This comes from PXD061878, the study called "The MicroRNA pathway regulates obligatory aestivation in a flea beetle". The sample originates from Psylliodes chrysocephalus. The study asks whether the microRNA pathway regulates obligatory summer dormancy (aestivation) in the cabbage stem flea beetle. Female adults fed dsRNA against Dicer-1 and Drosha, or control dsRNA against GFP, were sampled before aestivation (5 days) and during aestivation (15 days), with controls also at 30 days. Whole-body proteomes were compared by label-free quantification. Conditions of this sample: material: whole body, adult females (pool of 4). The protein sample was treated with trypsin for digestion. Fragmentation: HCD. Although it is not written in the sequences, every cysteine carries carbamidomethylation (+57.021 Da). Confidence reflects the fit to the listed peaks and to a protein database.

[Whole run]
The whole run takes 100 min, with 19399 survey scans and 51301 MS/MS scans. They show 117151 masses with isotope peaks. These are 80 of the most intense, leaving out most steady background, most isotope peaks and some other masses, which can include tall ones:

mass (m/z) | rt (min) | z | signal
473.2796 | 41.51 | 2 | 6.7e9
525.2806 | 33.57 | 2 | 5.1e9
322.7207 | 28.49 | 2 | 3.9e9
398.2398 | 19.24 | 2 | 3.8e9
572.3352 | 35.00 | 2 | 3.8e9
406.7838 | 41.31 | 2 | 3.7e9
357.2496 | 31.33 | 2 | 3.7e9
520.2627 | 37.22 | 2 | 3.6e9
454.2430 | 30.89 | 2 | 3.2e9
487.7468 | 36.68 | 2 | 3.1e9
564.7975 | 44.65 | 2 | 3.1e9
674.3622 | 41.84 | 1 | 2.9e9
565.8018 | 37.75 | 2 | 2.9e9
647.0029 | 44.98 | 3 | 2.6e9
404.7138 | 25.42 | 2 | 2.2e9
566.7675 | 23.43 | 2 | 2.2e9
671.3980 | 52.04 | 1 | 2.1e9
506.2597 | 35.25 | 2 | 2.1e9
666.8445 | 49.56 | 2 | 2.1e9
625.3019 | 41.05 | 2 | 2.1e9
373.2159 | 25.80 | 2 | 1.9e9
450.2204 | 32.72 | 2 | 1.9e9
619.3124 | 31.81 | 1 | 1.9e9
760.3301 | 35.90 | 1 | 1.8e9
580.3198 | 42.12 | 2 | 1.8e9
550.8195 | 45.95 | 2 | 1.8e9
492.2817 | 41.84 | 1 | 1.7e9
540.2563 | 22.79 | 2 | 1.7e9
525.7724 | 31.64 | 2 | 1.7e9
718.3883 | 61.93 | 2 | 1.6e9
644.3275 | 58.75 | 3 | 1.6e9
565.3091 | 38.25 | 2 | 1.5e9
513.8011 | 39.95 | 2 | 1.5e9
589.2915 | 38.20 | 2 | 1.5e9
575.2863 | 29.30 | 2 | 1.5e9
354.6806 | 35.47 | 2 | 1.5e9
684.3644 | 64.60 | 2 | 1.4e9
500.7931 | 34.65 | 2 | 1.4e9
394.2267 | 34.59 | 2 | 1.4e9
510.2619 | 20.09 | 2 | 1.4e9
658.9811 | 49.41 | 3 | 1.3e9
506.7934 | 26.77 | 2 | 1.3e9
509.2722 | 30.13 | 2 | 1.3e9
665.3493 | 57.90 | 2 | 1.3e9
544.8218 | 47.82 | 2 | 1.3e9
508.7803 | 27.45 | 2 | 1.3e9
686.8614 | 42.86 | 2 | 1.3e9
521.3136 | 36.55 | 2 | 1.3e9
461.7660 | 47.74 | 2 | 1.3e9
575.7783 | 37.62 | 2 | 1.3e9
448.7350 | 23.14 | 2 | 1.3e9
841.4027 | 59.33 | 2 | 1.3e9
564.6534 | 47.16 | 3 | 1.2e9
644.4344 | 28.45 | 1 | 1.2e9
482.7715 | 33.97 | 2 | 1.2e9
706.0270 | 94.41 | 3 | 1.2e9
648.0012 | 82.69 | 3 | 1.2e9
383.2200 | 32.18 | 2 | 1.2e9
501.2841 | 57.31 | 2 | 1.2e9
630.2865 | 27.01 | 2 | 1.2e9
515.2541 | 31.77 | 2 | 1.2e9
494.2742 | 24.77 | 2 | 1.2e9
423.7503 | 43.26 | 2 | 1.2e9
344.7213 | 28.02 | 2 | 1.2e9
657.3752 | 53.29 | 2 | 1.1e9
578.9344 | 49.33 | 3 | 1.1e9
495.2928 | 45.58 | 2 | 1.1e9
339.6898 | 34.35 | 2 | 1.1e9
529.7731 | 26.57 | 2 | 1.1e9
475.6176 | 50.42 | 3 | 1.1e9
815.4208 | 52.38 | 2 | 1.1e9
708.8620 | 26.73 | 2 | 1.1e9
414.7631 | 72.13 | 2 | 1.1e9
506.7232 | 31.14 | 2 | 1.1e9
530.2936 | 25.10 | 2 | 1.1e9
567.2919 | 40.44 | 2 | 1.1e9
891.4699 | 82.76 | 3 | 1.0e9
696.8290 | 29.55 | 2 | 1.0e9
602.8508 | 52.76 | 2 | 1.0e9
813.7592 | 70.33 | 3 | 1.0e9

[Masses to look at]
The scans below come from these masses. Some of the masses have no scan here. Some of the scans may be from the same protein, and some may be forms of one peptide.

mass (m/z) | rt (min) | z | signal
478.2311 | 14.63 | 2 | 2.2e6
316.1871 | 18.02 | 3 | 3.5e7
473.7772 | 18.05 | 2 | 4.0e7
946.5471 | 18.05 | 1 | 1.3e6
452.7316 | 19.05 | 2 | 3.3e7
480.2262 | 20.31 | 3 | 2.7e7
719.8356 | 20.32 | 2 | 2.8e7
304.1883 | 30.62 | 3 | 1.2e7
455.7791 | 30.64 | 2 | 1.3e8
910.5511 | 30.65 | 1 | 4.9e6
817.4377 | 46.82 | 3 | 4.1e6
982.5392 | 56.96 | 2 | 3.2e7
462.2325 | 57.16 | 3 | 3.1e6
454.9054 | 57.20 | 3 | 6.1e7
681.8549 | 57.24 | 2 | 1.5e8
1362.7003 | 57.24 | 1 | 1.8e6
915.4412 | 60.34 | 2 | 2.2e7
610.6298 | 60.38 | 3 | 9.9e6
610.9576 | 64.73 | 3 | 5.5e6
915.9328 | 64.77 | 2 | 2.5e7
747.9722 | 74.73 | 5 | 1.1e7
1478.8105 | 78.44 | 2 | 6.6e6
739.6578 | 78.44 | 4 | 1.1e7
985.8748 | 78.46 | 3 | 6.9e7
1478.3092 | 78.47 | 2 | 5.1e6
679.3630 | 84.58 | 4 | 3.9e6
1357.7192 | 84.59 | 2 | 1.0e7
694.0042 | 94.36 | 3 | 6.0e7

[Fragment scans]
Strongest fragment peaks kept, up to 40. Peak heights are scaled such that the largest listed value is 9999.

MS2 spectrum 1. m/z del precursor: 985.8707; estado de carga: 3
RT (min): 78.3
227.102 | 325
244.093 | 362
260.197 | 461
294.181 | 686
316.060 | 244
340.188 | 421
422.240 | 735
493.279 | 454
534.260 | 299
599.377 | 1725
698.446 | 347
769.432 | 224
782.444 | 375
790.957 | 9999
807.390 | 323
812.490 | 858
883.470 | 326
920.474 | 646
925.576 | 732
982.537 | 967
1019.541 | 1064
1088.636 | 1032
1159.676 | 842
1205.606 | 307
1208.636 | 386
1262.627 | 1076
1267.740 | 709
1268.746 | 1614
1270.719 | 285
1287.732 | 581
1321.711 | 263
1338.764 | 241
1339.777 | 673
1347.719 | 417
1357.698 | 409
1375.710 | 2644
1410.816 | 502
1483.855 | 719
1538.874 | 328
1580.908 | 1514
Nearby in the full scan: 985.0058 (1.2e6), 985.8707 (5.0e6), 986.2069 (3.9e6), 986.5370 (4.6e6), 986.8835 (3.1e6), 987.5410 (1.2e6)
Peaks accounted for: PE internal at 227.102, GEG internal at 244.093, y2 at 260.197, PPV internal at 294.181, PEI internal at 340.188, PPVQ internal at 422.240, PPVQA internal at 493.279, y5 at 599.377, y6 at 698.446, y14-NH3²⁺ at 782.444, y14²⁺ at 790.957, b7 at 807.390, y7 at 812.490, b8 at 920.474, y8 at 925.576, b9 at 1019.541, y9 at 1088.636, y10 at 1159.676, b11 at 1205.606, b12 at 1262.627, y11 at 1287.732, a13 at 1347.719, b13 at 1375.710, y13 at 1483.855, y14 at 1580.908
Best match: LKADESYLVGEGLPPVQAYLNVPEIIK (confident)
Protein: Pyruvate carboxylase (PSYICH_LOCUS11609, A0A9P0CYZ9)

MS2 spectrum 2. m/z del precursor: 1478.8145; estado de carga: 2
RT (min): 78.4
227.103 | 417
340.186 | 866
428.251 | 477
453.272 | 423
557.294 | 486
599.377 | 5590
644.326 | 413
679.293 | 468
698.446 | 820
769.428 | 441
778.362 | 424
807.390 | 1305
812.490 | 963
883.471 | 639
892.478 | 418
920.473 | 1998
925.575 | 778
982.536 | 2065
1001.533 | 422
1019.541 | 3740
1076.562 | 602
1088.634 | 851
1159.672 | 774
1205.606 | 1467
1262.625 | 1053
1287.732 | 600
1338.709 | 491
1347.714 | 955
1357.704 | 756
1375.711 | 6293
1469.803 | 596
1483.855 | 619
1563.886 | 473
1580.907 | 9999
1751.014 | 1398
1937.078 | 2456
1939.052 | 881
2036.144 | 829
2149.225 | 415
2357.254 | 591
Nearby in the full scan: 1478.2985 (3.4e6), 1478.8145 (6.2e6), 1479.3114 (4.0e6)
Peaks accounted for: PE internal at 227.103, PEI internal at 340.186, b4 at 428.251, PEII internal at 453.272, b5 at 557.294, y5 at 599.377, b6 at 644.326, y6 at 698.446, b7 at 807.390, y7 at 812.490, a8 at 892.478, b8 at 920.473, y8 at 925.575, b9-H2O at 1001.533, b9 at 1019.541, b10 at 1076.562, y9 at 1088.634, y10 at 1159.672, b11 at 1205.606, b12 at 1262.625, y11 at 1287.732, a13 at 1347.714, b13 at 1375.711, p-NH3²⁺ at 1469.803, y13 at 1483.855, y14-NH3 at 1563.886, y14 at 1580.907, y16 at 1751.014, y18 at 1937.078, y19 at 2036.144, y20 at 2149.225, b22 at 2357.254
Best match: LKADESYLVGEGLPPVQAYLNVPEIIK via the M+1 peak (confident)
Protein: Pyruvate carboxylase (PSYICH_LOCUS11609, A0A9P0CYZ9)

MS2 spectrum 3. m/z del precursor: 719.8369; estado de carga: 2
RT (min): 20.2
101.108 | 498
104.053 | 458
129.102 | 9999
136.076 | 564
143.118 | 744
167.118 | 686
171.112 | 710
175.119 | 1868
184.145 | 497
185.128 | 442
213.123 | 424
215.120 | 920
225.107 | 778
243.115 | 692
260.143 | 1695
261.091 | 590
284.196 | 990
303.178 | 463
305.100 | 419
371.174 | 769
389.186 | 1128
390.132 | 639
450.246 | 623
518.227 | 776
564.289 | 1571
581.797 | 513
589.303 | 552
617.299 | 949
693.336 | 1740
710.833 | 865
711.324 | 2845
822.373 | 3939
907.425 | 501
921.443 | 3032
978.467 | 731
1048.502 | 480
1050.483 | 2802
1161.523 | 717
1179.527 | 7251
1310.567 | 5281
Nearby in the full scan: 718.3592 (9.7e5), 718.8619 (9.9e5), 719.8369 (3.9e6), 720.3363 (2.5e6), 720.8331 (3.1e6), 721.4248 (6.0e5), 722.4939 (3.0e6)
Peaks accounted for: a1 at 101.108, M immonium at 104.053, y1 at 175.119, b2-NH3 at 243.115, b2 at 260.143, ME internal at 261.091, y2 at 303.178, b3-H2O at 371.174, b3 at 389.186, MEE internal at 390.132, y3 at 450.246, b4 at 518.227, y4 at 564.289, a5 at 589.303, b5 at 617.299, y5 at 693.336, p-H2O²⁺ at 710.833, p-NH3²⁺ at 711.324, y6 at 822.373, y7 at 921.443, y8 at 1050.483, y9-H2O at 1161.523, y9 at 1179.527, y10 at 1310.567
Best match: KMEEVEENFQR (confident)
Protein: Pyruvate carboxylase (PSYICH_LOCUS11609, A0A9P0CYZ9)

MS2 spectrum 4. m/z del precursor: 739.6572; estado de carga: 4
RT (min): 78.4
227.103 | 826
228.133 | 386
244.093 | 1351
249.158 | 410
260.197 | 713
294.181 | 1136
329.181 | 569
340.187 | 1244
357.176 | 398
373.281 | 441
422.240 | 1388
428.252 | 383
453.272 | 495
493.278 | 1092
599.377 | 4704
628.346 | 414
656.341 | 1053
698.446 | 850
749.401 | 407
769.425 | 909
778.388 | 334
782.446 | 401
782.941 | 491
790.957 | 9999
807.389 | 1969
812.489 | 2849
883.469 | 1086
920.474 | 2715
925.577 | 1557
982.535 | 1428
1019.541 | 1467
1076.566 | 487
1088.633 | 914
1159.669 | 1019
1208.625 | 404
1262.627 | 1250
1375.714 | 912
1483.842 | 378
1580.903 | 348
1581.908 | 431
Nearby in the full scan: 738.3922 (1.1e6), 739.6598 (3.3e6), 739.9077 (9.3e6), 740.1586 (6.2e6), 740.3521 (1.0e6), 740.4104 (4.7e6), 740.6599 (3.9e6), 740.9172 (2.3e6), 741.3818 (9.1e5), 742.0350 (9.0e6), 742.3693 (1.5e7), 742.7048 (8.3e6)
The same neutral mass as scan 1, in a different charge state and at about the same time. The peaks in common include that scan's y6, y7, y8, y9, y10, y13, y14 and y14²⁺.
Peaks accounted for: PE internal at 227.103, VQ internal at 228.133, GEG internal at 244.093, y2 at 260.197, PPV internal at 294.181, PEI internal at 340.187, GEGL internal at 357.176, y3 at 373.281, PPVQ internal at 422.240, b4 at 428.252, PEII internal at 453.272, PPVQA internal at 493.278, y5 at 599.377, PPVQAY internal at 656.341, y6 at 698.446, y14-NH3²⁺ at 782.446, y14-NH3²⁺ 13C at 782.941, y14²⁺ at 790.957, b7 at 807.389, y7 at 812.489, b8 at 920.474, y8 at 925.577, b9 at 1019.541, b10 at 1076.566, y9 at 1088.633, y10 at 1159.669, b12 at 1262.627, b13 at 1375.714, y13 at 1483.842, y14 at 1580.903, y14 13C at 1581.908
Best match: LKADESYLVGEGLPPVQAYLNVPEIIK (confident)
Protein: Pyruvate carboxylase (PSYICH_LOCUS11609, A0A9P0CYZ9)

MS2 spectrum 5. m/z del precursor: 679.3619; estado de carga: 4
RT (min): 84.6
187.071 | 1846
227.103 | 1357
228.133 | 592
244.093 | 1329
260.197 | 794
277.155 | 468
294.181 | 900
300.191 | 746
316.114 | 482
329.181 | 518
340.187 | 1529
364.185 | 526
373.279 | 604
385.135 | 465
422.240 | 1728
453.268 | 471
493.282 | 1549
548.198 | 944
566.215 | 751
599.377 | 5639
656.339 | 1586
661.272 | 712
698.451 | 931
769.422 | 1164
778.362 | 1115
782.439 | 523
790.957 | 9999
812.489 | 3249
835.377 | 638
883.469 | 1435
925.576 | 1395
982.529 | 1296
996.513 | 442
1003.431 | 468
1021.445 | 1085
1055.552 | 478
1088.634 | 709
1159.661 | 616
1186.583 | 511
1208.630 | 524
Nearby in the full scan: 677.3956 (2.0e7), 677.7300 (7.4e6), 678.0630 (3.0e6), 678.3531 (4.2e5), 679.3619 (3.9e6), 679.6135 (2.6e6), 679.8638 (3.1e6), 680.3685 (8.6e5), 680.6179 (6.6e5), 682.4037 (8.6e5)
Against scan 1, this peptide measures about 241.17 Da lighter. Shared peaks include scan 1's y2, y5, y6, y7, y8, y9, y10 and y14²⁺. Moved by the same mass: scan 1's b7 to 566.215 (b5 here), b9 to 778.362 (b7 here), b12 to 1021.445 (b10 here).
Peaks accounted for: b2 at 187.071, PE internal at 227.103, VQ internal at 228.133, GEG internal at 244.093, y2 at 260.197, YL internal at 277.155, PPV internal at 294.181, y5²⁺ at 300.191, b3 at 316.114, PEI internal at 340.187, SYL internal at 364.185, y3 at 373.279, b4-H2O at 385.135, PPVQ internal at 422.240, PEII internal at 453.268, b5-H2O at 548.198, b5 at 566.215, y5 at 599.377, PPVQAY internal at 656.339, y6 at 698.451, b7 at 778.362, y14-NH3²⁺ at 782.439, y14²⁺ at 790.957, y7 at 812.489, b8 at 835.377, y8 at 925.576, b10-H2O at 1003.431, b10 at 1021.445, y9 at 1088.634, y10 at 1159.661
Best match: ADESYLVGEGLPPVQAYLNVPEIIK (confident)
Protein: Pyruvate carboxylase (PSYICH_LOCUS11609, A0A9P0CYZ9)

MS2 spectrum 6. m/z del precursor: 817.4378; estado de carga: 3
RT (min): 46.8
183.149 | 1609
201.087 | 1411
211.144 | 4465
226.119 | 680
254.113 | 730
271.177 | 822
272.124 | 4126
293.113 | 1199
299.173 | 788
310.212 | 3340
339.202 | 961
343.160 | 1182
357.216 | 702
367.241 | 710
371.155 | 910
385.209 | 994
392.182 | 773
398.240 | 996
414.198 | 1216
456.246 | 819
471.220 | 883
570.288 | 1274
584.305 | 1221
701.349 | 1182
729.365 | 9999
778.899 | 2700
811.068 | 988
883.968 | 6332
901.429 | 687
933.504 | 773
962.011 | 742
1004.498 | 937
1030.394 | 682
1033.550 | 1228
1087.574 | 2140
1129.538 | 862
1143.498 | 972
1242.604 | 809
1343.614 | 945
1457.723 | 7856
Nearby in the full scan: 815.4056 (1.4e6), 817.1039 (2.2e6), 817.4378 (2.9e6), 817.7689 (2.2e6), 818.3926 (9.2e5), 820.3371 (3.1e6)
Peaks accounted for: PI-CO internal at 183.149, b2 at 201.087, PI internal at 211.144, b3-H2O at 254.113, b3 at 272.124, AAGV internal at 299.173, VPI internal at 310.212, a4 at 357.216, PGTD internal at 371.155, b4 at 385.209, b5 at 456.246, b7 at 584.305, y14²⁺ at 729.365, y15²⁺ at 778.899, y17²⁺ at 883.968, y8 at 933.504, y19²⁺ at 962.011, y10 at 1087.574, y14 at 1457.723
Best match: EAAIAAGVPIVPGTDGPVTTKEEAR via the M+1 peak (probable)
Protein: Pyruvate carboxylase (PSYICH_LOCUS11609, A0A9P0CYZ9)

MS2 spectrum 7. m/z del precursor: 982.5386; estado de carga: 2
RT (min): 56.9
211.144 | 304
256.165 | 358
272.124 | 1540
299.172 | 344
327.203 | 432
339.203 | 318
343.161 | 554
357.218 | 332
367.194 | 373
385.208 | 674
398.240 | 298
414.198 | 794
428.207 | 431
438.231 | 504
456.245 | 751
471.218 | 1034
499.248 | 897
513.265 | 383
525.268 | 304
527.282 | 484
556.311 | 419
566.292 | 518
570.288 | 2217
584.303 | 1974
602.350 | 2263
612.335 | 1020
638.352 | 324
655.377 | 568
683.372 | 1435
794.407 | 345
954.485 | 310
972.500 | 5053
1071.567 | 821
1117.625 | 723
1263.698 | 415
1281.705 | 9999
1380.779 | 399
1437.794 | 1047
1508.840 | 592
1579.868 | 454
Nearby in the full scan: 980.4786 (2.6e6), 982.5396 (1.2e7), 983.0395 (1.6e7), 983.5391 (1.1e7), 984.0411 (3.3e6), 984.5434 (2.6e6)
Peaks accounted for: PI internal at 211.144, AAI internal at 256.165, b3 at 272.124, AAGV internal at 299.172, AAIA internal at 327.203, b4-H2O at 367.194, b4 at 385.208, b5-H2O at 438.231, b5 at 456.245, b6 at 527.282, a7 at 556.311, b7-H2O at 566.292, b7 at 584.303, y6 at 602.350, a8 at 655.377, b8 at 683.372, y10-H2O at 954.485, y10 at 972.500, y11 at 1071.567, y13-H2O at 1263.698, y13 at 1281.705, y14 at 1380.779, y15 at 1437.794, y16 at 1508.840, y17 at 1579.868
Best match: EAAIAAGVPIVPGTDGPVTTK (probable)
Protein: Pyruvate carboxylase (PSYICH_LOCUS11609, A0A9P0CYZ9)

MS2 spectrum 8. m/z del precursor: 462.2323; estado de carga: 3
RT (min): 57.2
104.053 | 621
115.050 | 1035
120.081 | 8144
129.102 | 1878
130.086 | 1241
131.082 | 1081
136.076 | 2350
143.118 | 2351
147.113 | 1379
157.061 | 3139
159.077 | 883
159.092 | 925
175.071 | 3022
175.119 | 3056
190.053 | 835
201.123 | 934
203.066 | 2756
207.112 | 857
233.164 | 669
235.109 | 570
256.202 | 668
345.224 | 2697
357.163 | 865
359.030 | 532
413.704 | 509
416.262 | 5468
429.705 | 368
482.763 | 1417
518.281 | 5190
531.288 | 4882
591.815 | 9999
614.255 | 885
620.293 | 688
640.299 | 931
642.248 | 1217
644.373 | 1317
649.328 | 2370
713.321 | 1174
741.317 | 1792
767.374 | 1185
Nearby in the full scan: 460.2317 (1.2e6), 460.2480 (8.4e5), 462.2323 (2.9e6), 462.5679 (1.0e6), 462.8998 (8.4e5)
Peaks accounted for: -
Best match: unassigned

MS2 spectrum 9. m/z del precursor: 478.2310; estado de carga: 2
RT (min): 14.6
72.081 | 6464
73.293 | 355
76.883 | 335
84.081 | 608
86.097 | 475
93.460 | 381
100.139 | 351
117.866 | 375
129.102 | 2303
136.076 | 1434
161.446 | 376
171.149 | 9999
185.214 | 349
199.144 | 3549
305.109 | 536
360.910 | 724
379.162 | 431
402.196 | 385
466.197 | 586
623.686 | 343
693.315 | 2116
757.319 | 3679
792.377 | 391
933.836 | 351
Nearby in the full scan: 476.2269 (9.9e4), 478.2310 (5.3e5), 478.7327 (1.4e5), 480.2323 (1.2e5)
Peaks accounted for: V immonium at 72.081, K-NH3 immonium at 84.081, y1-H2O at 129.102, Y immonium at 136.076, a2 at 171.149, b2 at 199.144, y6²⁺ at 379.162, y4-CH4SO at 402.196, y4 at 466.197, y6 at 757.319
Best match: VVYQM(ox)GDK (likely)
Protein: Pyruvate carboxylase (PSYICH_LOCUS11609, A0A9P0CYZ9), if the peptide is right

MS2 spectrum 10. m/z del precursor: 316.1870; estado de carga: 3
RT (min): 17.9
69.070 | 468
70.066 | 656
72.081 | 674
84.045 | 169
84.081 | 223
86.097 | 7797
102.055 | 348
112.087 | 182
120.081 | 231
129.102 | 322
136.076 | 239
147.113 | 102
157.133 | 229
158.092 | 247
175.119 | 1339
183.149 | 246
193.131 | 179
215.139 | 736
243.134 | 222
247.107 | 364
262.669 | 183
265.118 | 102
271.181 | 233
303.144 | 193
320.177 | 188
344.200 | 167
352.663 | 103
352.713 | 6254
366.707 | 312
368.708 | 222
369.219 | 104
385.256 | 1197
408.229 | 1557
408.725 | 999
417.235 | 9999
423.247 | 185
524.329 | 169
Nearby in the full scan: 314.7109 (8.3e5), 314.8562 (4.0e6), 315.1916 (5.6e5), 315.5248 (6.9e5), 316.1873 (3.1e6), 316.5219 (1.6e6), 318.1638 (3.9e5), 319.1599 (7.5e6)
Peaks accounted for: P immonium at 70.066, E-H2O immonium at 84.045, L/I immonium at 86.097, E immonium at 102.055, R-NH3 immonium at 112.087, Y immonium at 136.076, y1-NH3 at 158.092, y1 at 175.119, y3²⁺ at 193.131, a2 at 215.139, b2 at 243.134, y4-NH3²⁺ at 262.669, y4²⁺ at 271.181, y5-NH3²⁺ at 344.200, y5²⁺ at 352.713, y3 at 385.256, y6-H2O²⁺ at 408.229, y6-NH3²⁺ at 408.725, y6²⁺ at 417.235, y4-NH3 at 524.329
Best match: IEYRPIR (confident)
Protein: Pyruvate carboxylase (PSYICH_LOCUS11609, A0A9P0CYZ9)

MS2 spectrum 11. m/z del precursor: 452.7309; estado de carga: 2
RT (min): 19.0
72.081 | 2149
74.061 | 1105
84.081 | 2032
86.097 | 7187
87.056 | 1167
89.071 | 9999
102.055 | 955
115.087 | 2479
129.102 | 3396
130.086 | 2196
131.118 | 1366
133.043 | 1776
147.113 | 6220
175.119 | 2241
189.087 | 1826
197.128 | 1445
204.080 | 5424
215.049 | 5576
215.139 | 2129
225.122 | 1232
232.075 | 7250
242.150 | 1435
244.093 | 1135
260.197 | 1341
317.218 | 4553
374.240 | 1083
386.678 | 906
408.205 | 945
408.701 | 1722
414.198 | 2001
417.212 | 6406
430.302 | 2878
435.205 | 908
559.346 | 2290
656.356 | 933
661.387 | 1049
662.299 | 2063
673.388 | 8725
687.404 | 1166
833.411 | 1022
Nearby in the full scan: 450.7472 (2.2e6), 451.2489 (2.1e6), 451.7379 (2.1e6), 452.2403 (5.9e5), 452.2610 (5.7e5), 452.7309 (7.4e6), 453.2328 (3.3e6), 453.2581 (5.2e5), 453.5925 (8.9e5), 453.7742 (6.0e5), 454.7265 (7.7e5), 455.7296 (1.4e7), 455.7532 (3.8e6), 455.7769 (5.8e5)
Peaks accounted for: K-NH3 immonium at 84.081, L/I immonium at 86.097, N immonium at 87.056, E immonium at 102.055, y1-H2O at 129.102, y1-NH3 at 130.086, C(cam) immonium at 133.043, y1 at 147.113, a2 at 204.080, b2 at 232.075, NE internal at 244.093, y2 at 260.197, y3 at 317.218, y7-H2O²⁺ at 408.205, y7-NH3²⁺ at 408.701, NELG internal at 414.198, y7²⁺ at 417.212, y4 at 430.302, y5 at 559.346, y6-NH3 at 656.356, y6 at 673.388, y7 at 833.411
Best match: ACNELGIK (confident)
Protein: Pyruvate carboxylase (PSYICH_LOCUS11609, A0A9P0CYZ9)

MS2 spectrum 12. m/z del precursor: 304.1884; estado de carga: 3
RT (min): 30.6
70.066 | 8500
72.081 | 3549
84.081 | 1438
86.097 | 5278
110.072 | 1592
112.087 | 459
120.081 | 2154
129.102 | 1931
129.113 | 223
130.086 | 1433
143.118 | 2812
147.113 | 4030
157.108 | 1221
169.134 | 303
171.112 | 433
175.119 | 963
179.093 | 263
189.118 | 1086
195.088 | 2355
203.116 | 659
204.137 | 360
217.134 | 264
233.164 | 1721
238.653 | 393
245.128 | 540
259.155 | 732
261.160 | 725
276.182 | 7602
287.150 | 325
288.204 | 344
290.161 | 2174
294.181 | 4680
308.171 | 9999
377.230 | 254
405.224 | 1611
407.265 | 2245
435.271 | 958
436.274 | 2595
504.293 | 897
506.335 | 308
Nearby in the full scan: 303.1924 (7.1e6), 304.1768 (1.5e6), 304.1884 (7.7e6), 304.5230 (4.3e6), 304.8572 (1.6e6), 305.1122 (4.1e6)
Peaks accounted for: P immonium at 70.066, V immonium at 72.081, K-NH3 immonium at 84.081, L/I immonium at 86.097, H immonium at 110.072, F immonium at 120.081, y1-H2O at 129.102, y1-NH3 at 130.086, GL-CO internal at 143.118, y1 at 147.113, GL internal at 171.112, b2 at 195.088, b4²⁺ at 203.116, y3²⁺ at 204.137, IF-CO internal at 233.164, IF internal at 261.160, b3-H2O at 290.161, y2 at 294.181, b3 at 308.171, a4 at 377.230, b4 at 405.224, y3 at 407.265, b5 at 504.293, y4 at 506.335
Best match: HGLPVIFK (confident)
Protein: Pyruvate carboxylase (PSYICH_LOCUS11609, A0A9P0CYZ9)

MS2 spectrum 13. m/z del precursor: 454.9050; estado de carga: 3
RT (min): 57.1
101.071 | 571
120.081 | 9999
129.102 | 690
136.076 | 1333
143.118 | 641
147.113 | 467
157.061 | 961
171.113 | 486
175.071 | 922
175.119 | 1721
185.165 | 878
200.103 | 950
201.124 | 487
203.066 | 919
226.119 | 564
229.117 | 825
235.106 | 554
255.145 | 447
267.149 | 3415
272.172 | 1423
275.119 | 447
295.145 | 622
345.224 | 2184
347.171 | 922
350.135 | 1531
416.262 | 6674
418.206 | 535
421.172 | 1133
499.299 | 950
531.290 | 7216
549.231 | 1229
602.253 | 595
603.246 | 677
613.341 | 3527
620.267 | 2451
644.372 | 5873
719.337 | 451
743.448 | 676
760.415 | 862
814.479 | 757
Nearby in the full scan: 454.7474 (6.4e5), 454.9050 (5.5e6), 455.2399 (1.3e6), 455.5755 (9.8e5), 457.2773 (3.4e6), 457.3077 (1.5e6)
Peaks accounted for: Q immonium at 101.071, F immonium at 120.081, AV-CO internal at 143.118, AV internal at 171.113, a2 at 175.071, y1 at 175.119, AQ internal at 200.103, ID-CO internal at 201.124, b2 at 203.066, ID internal at 229.117, y3 at 345.224, FAQ internal at 347.171, b3 at 350.135, y4 at 416.262, FAQA internal at 418.206, b4 at 421.172, y5 at 531.290, b5 at 549.231, b6-H2O at 602.253, b6-NH3 at 603.246, b6 at 620.267, y6 at 644.372, b7 at 719.337, y7 at 743.448, y8 at 814.479
Best match: SDFAQAVIDAGIR (confident)
Protein: Pyruvate carboxylase (PSYICH_LOCUS11609, A0A9P0CYZ9)

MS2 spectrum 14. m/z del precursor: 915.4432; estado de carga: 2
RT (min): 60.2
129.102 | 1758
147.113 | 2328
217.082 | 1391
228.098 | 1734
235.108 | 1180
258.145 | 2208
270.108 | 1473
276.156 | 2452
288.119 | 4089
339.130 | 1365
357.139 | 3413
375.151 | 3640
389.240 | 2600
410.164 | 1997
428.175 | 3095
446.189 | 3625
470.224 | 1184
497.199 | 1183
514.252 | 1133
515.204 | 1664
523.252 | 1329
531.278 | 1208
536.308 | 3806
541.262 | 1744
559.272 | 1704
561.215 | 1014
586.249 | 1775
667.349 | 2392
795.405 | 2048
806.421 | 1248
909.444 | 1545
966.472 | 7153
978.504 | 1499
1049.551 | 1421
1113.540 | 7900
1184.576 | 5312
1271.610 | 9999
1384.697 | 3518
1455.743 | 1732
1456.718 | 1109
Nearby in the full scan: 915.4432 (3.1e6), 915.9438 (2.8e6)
Peaks accounted for: y1-H2O at 129.102, y1 at 147.113, SE internal at 217.082, b3-H2O at 228.098, y2-H2O at 258.145, SEA-H2O internal at 270.108, y2 at 276.156, SEA internal at 288.119, b4-H2O at 357.139, b4 at 375.151, y3 at 389.240, b5-H2O at 428.175, b5 at 446.189, a6 at 531.278, y4 at 536.308, b6-H2O at 541.262, b6 at 559.272, y5 at 667.349, y7 at 795.405, y8 at 909.444, y9 at 966.472, y10 at 1113.540, y11 at 1184.576, y12 at 1271.610, y13 at 1384.697, y14 at 1455.743
Best match: ASSEALSAFGNGAMFIEK (confident)
Protein: Pyruvate carboxylase (PSYICH_LOCUS11609, A0A9P0CYZ9)

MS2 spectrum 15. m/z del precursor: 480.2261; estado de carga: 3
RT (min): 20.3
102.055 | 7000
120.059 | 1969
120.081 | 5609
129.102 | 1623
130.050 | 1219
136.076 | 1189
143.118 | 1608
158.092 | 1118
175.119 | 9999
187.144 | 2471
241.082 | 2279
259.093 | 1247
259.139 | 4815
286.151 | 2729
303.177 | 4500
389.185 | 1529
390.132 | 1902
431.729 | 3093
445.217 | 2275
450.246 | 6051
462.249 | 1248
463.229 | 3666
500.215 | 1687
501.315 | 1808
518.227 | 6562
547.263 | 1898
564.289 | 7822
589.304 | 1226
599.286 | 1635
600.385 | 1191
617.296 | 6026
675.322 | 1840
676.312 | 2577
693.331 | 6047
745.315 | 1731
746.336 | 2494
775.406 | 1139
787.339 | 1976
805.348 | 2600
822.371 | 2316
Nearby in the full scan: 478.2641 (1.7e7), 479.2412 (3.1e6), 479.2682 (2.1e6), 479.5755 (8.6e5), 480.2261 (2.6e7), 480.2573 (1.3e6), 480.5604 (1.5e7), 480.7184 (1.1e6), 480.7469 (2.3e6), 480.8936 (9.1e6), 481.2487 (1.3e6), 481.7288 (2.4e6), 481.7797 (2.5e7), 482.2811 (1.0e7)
The same neutral mass as scan 3, at another charge and at about the same time. The peaks in common include scan 3's b4, b5, y1, y2, y3, y4, y5 and y6.
Peaks accounted for: E immonium at 102.055, F immonium at 120.081, y1-NH3 at 158.092, y1 at 175.119, EE-H2O internal at 241.082, EE internal at 259.093, y2-NH3 at 286.151, y2 at 303.177, b3 at 389.185, MEE internal at 390.132, y3 at 450.246, b4-H2O at 500.215, b4 at 518.227, y4-NH3 at 547.263, y4 at 564.289, a5 at 589.304, b5-H2O at 599.286, b5 at 617.296, y5-H2O at 675.322, y5 at 693.331, b6 at 746.336, y6-NH3 at 805.348, y6 at 822.371
Best match: KMEEVEENFQR (confident)
Protein: Pyruvate carboxylase (PSYICH_LOCUS11609, A0A9P0CYZ9)

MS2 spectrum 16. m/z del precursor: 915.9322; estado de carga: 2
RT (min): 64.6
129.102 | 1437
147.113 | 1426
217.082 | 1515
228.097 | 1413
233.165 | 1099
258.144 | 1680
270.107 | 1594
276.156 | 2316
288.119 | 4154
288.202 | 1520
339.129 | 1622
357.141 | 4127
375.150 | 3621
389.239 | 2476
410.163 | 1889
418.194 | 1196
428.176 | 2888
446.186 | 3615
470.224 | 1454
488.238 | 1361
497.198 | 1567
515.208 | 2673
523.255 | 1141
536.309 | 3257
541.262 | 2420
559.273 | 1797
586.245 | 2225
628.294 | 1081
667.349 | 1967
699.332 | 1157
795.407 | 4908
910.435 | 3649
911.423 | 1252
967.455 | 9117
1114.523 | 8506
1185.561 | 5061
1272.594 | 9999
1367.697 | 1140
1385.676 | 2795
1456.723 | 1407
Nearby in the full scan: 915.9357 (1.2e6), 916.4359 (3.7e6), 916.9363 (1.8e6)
Against scan 14, the neutral mass is about 0.98 Da heavier. Shared peaks include scan 14's b5, b6, y1, y2, y3, y4, y5 and y7. Moved by the same mass: scan 14's y8 to 910.435, y9 to 967.455, y10 to 1114.523, y11 to 1185.561, y12 to 1272.594.
Peaks accounted for: y1-H2O at 129.102, y1 at 147.113, SE internal at 217.082, b3-H2O at 228.097, y2-H2O at 258.144, SEA-H2O internal at 270.107, y2 at 276.156, SEA internal at 288.119, b4-H2O at 357.141, b4 at 375.150, y3 at 389.239, a5 at 418.194, b5-H2O at 428.176, b5 at 446.186, y4 at 536.309, b6-H2O at 541.262, b6 at 559.273, b7-H2O at 628.294, y5 at 667.349, b8-H2O at 699.332, y7 at 795.407, y8 at 910.435, y9 at 967.455, y10 at 1114.523, y11 at 1185.561, y12 at 1272.594, y13 at 1385.676, y14 at 1456.723
Best match: ASSEALSAFGN(deam)GAMFIEK (confident)
Protein: Pyruvate carboxylase (PSYICH_LOCUS11609, A0A9P0CYZ9)

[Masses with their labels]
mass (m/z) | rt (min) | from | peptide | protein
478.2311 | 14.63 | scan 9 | VVYQM(ox)GDK (uncertain) | Pyruvate carboxylase (A0A9P0CYZ9), if the peptide is right
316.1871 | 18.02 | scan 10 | IEYRPIR | Pyruvate carboxylase (A0A9P0CYZ9)
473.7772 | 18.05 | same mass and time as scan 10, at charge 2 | IEYRPIR | Pyruvate carboxylase (A0A9P0CYZ9)
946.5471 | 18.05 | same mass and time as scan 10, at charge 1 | IEYRPIR | Pyruvate carboxylase (A0A9P0CYZ9)
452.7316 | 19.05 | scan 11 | ACNELGIK | Pyruvate carboxylase (A0A9P0CYZ9)
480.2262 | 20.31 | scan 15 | KMEEVEENFQR | Pyruvate carboxylase (A0A9P0CYZ9)
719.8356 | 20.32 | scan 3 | KMEEVEENFQR | Pyruvate carboxylase (A0A9P0CYZ9)
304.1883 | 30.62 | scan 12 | HGLPVIFK | Pyruvate carboxylase (A0A9P0CYZ9)
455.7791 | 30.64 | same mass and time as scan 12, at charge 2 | HGLPVIFK | Pyruvate carboxylase (A0A9P0CYZ9)
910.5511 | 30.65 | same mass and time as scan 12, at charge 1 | HGLPVIFK | Pyruvate carboxylase (A0A9P0CYZ9)
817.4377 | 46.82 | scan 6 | EAAIAAGVPIVPGTDGPVTTKEEAR via the M+1 peak | Pyruvate carboxylase (A0A9P0CYZ9)
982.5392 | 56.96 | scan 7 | EAAIAAGVPIVPGTDGPVTTK | Pyruvate carboxylase (A0A9P0CYZ9)
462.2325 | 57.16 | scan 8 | unassigned | -
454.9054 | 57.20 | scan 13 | SDFAQAVIDAGIR | Pyruvate carboxylase (A0A9P0CYZ9)
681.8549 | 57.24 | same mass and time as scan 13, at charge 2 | SDFAQAVIDAGIR | Pyruvate carboxylase (A0A9P0CYZ9)
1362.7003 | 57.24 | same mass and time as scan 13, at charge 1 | SDFAQAVIDAGIR | Pyruvate carboxylase (A0A9P0CYZ9)
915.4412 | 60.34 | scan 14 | ASSEALSAFGNGAMFIEK | Pyruvate carboxylase (A0A9P0CYZ9)
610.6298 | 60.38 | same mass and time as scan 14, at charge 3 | ASSEALSAFGNGAMFIEK | Pyruvate carboxylase (A0A9P0CYZ9)
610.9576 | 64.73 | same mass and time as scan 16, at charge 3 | ASSEALSAFGN(deam)GAMFIEK | Pyruvate carboxylase (A0A9P0CYZ9)
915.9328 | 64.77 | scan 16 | ASSEALSAFGN(deam)GAMFIEK | Pyruvate carboxylase (A0A9P0CYZ9)
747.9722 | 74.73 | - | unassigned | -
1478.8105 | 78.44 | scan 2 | LKADESYLVGEGLPPVQAYLNVPEIIK via the M+1 peak | Pyruvate carboxylase (A0A9P0CYZ9)
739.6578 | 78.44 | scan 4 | LKADESYLVGEGLPPVQAYLNVPEIIK | Pyruvate carboxylase (A0A9P0CYZ9)
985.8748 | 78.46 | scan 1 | LKADESYLVGEGLPPVQAYLNVPEIIK | Pyruvate carboxylase (A0A9P0CYZ9)
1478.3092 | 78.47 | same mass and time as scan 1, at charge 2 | LKADESYLVGEGLPPVQAYLNVPEIIK | Pyruvate carboxylase (A0A9P0CYZ9)
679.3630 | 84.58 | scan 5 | ADESYLVGEGLPPVQAYLNVPEIIK | Pyruvate carboxylase (A0A9P0CYZ9)
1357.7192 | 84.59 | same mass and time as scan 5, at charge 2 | ADESYLVGEGLPPVQAYLNVPEIIK | Pyruvate carboxylase (A0A9P0CYZ9)
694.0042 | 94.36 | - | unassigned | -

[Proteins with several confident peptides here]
- Scans 1, 2, 3, 4, 5, 6, 7, 10, 11, 12, 13, 14, 15 and 16: 10 peptides of Pyruvate carboxylase (PSYICH_LOCUS11609, A0A9P0CYZ9). These scans cover residues 26-32, 49-56, 72-98, 119-131, 151-175, 181-188 and 203-231 of its 1184 residues. Scan 9 may belong here too.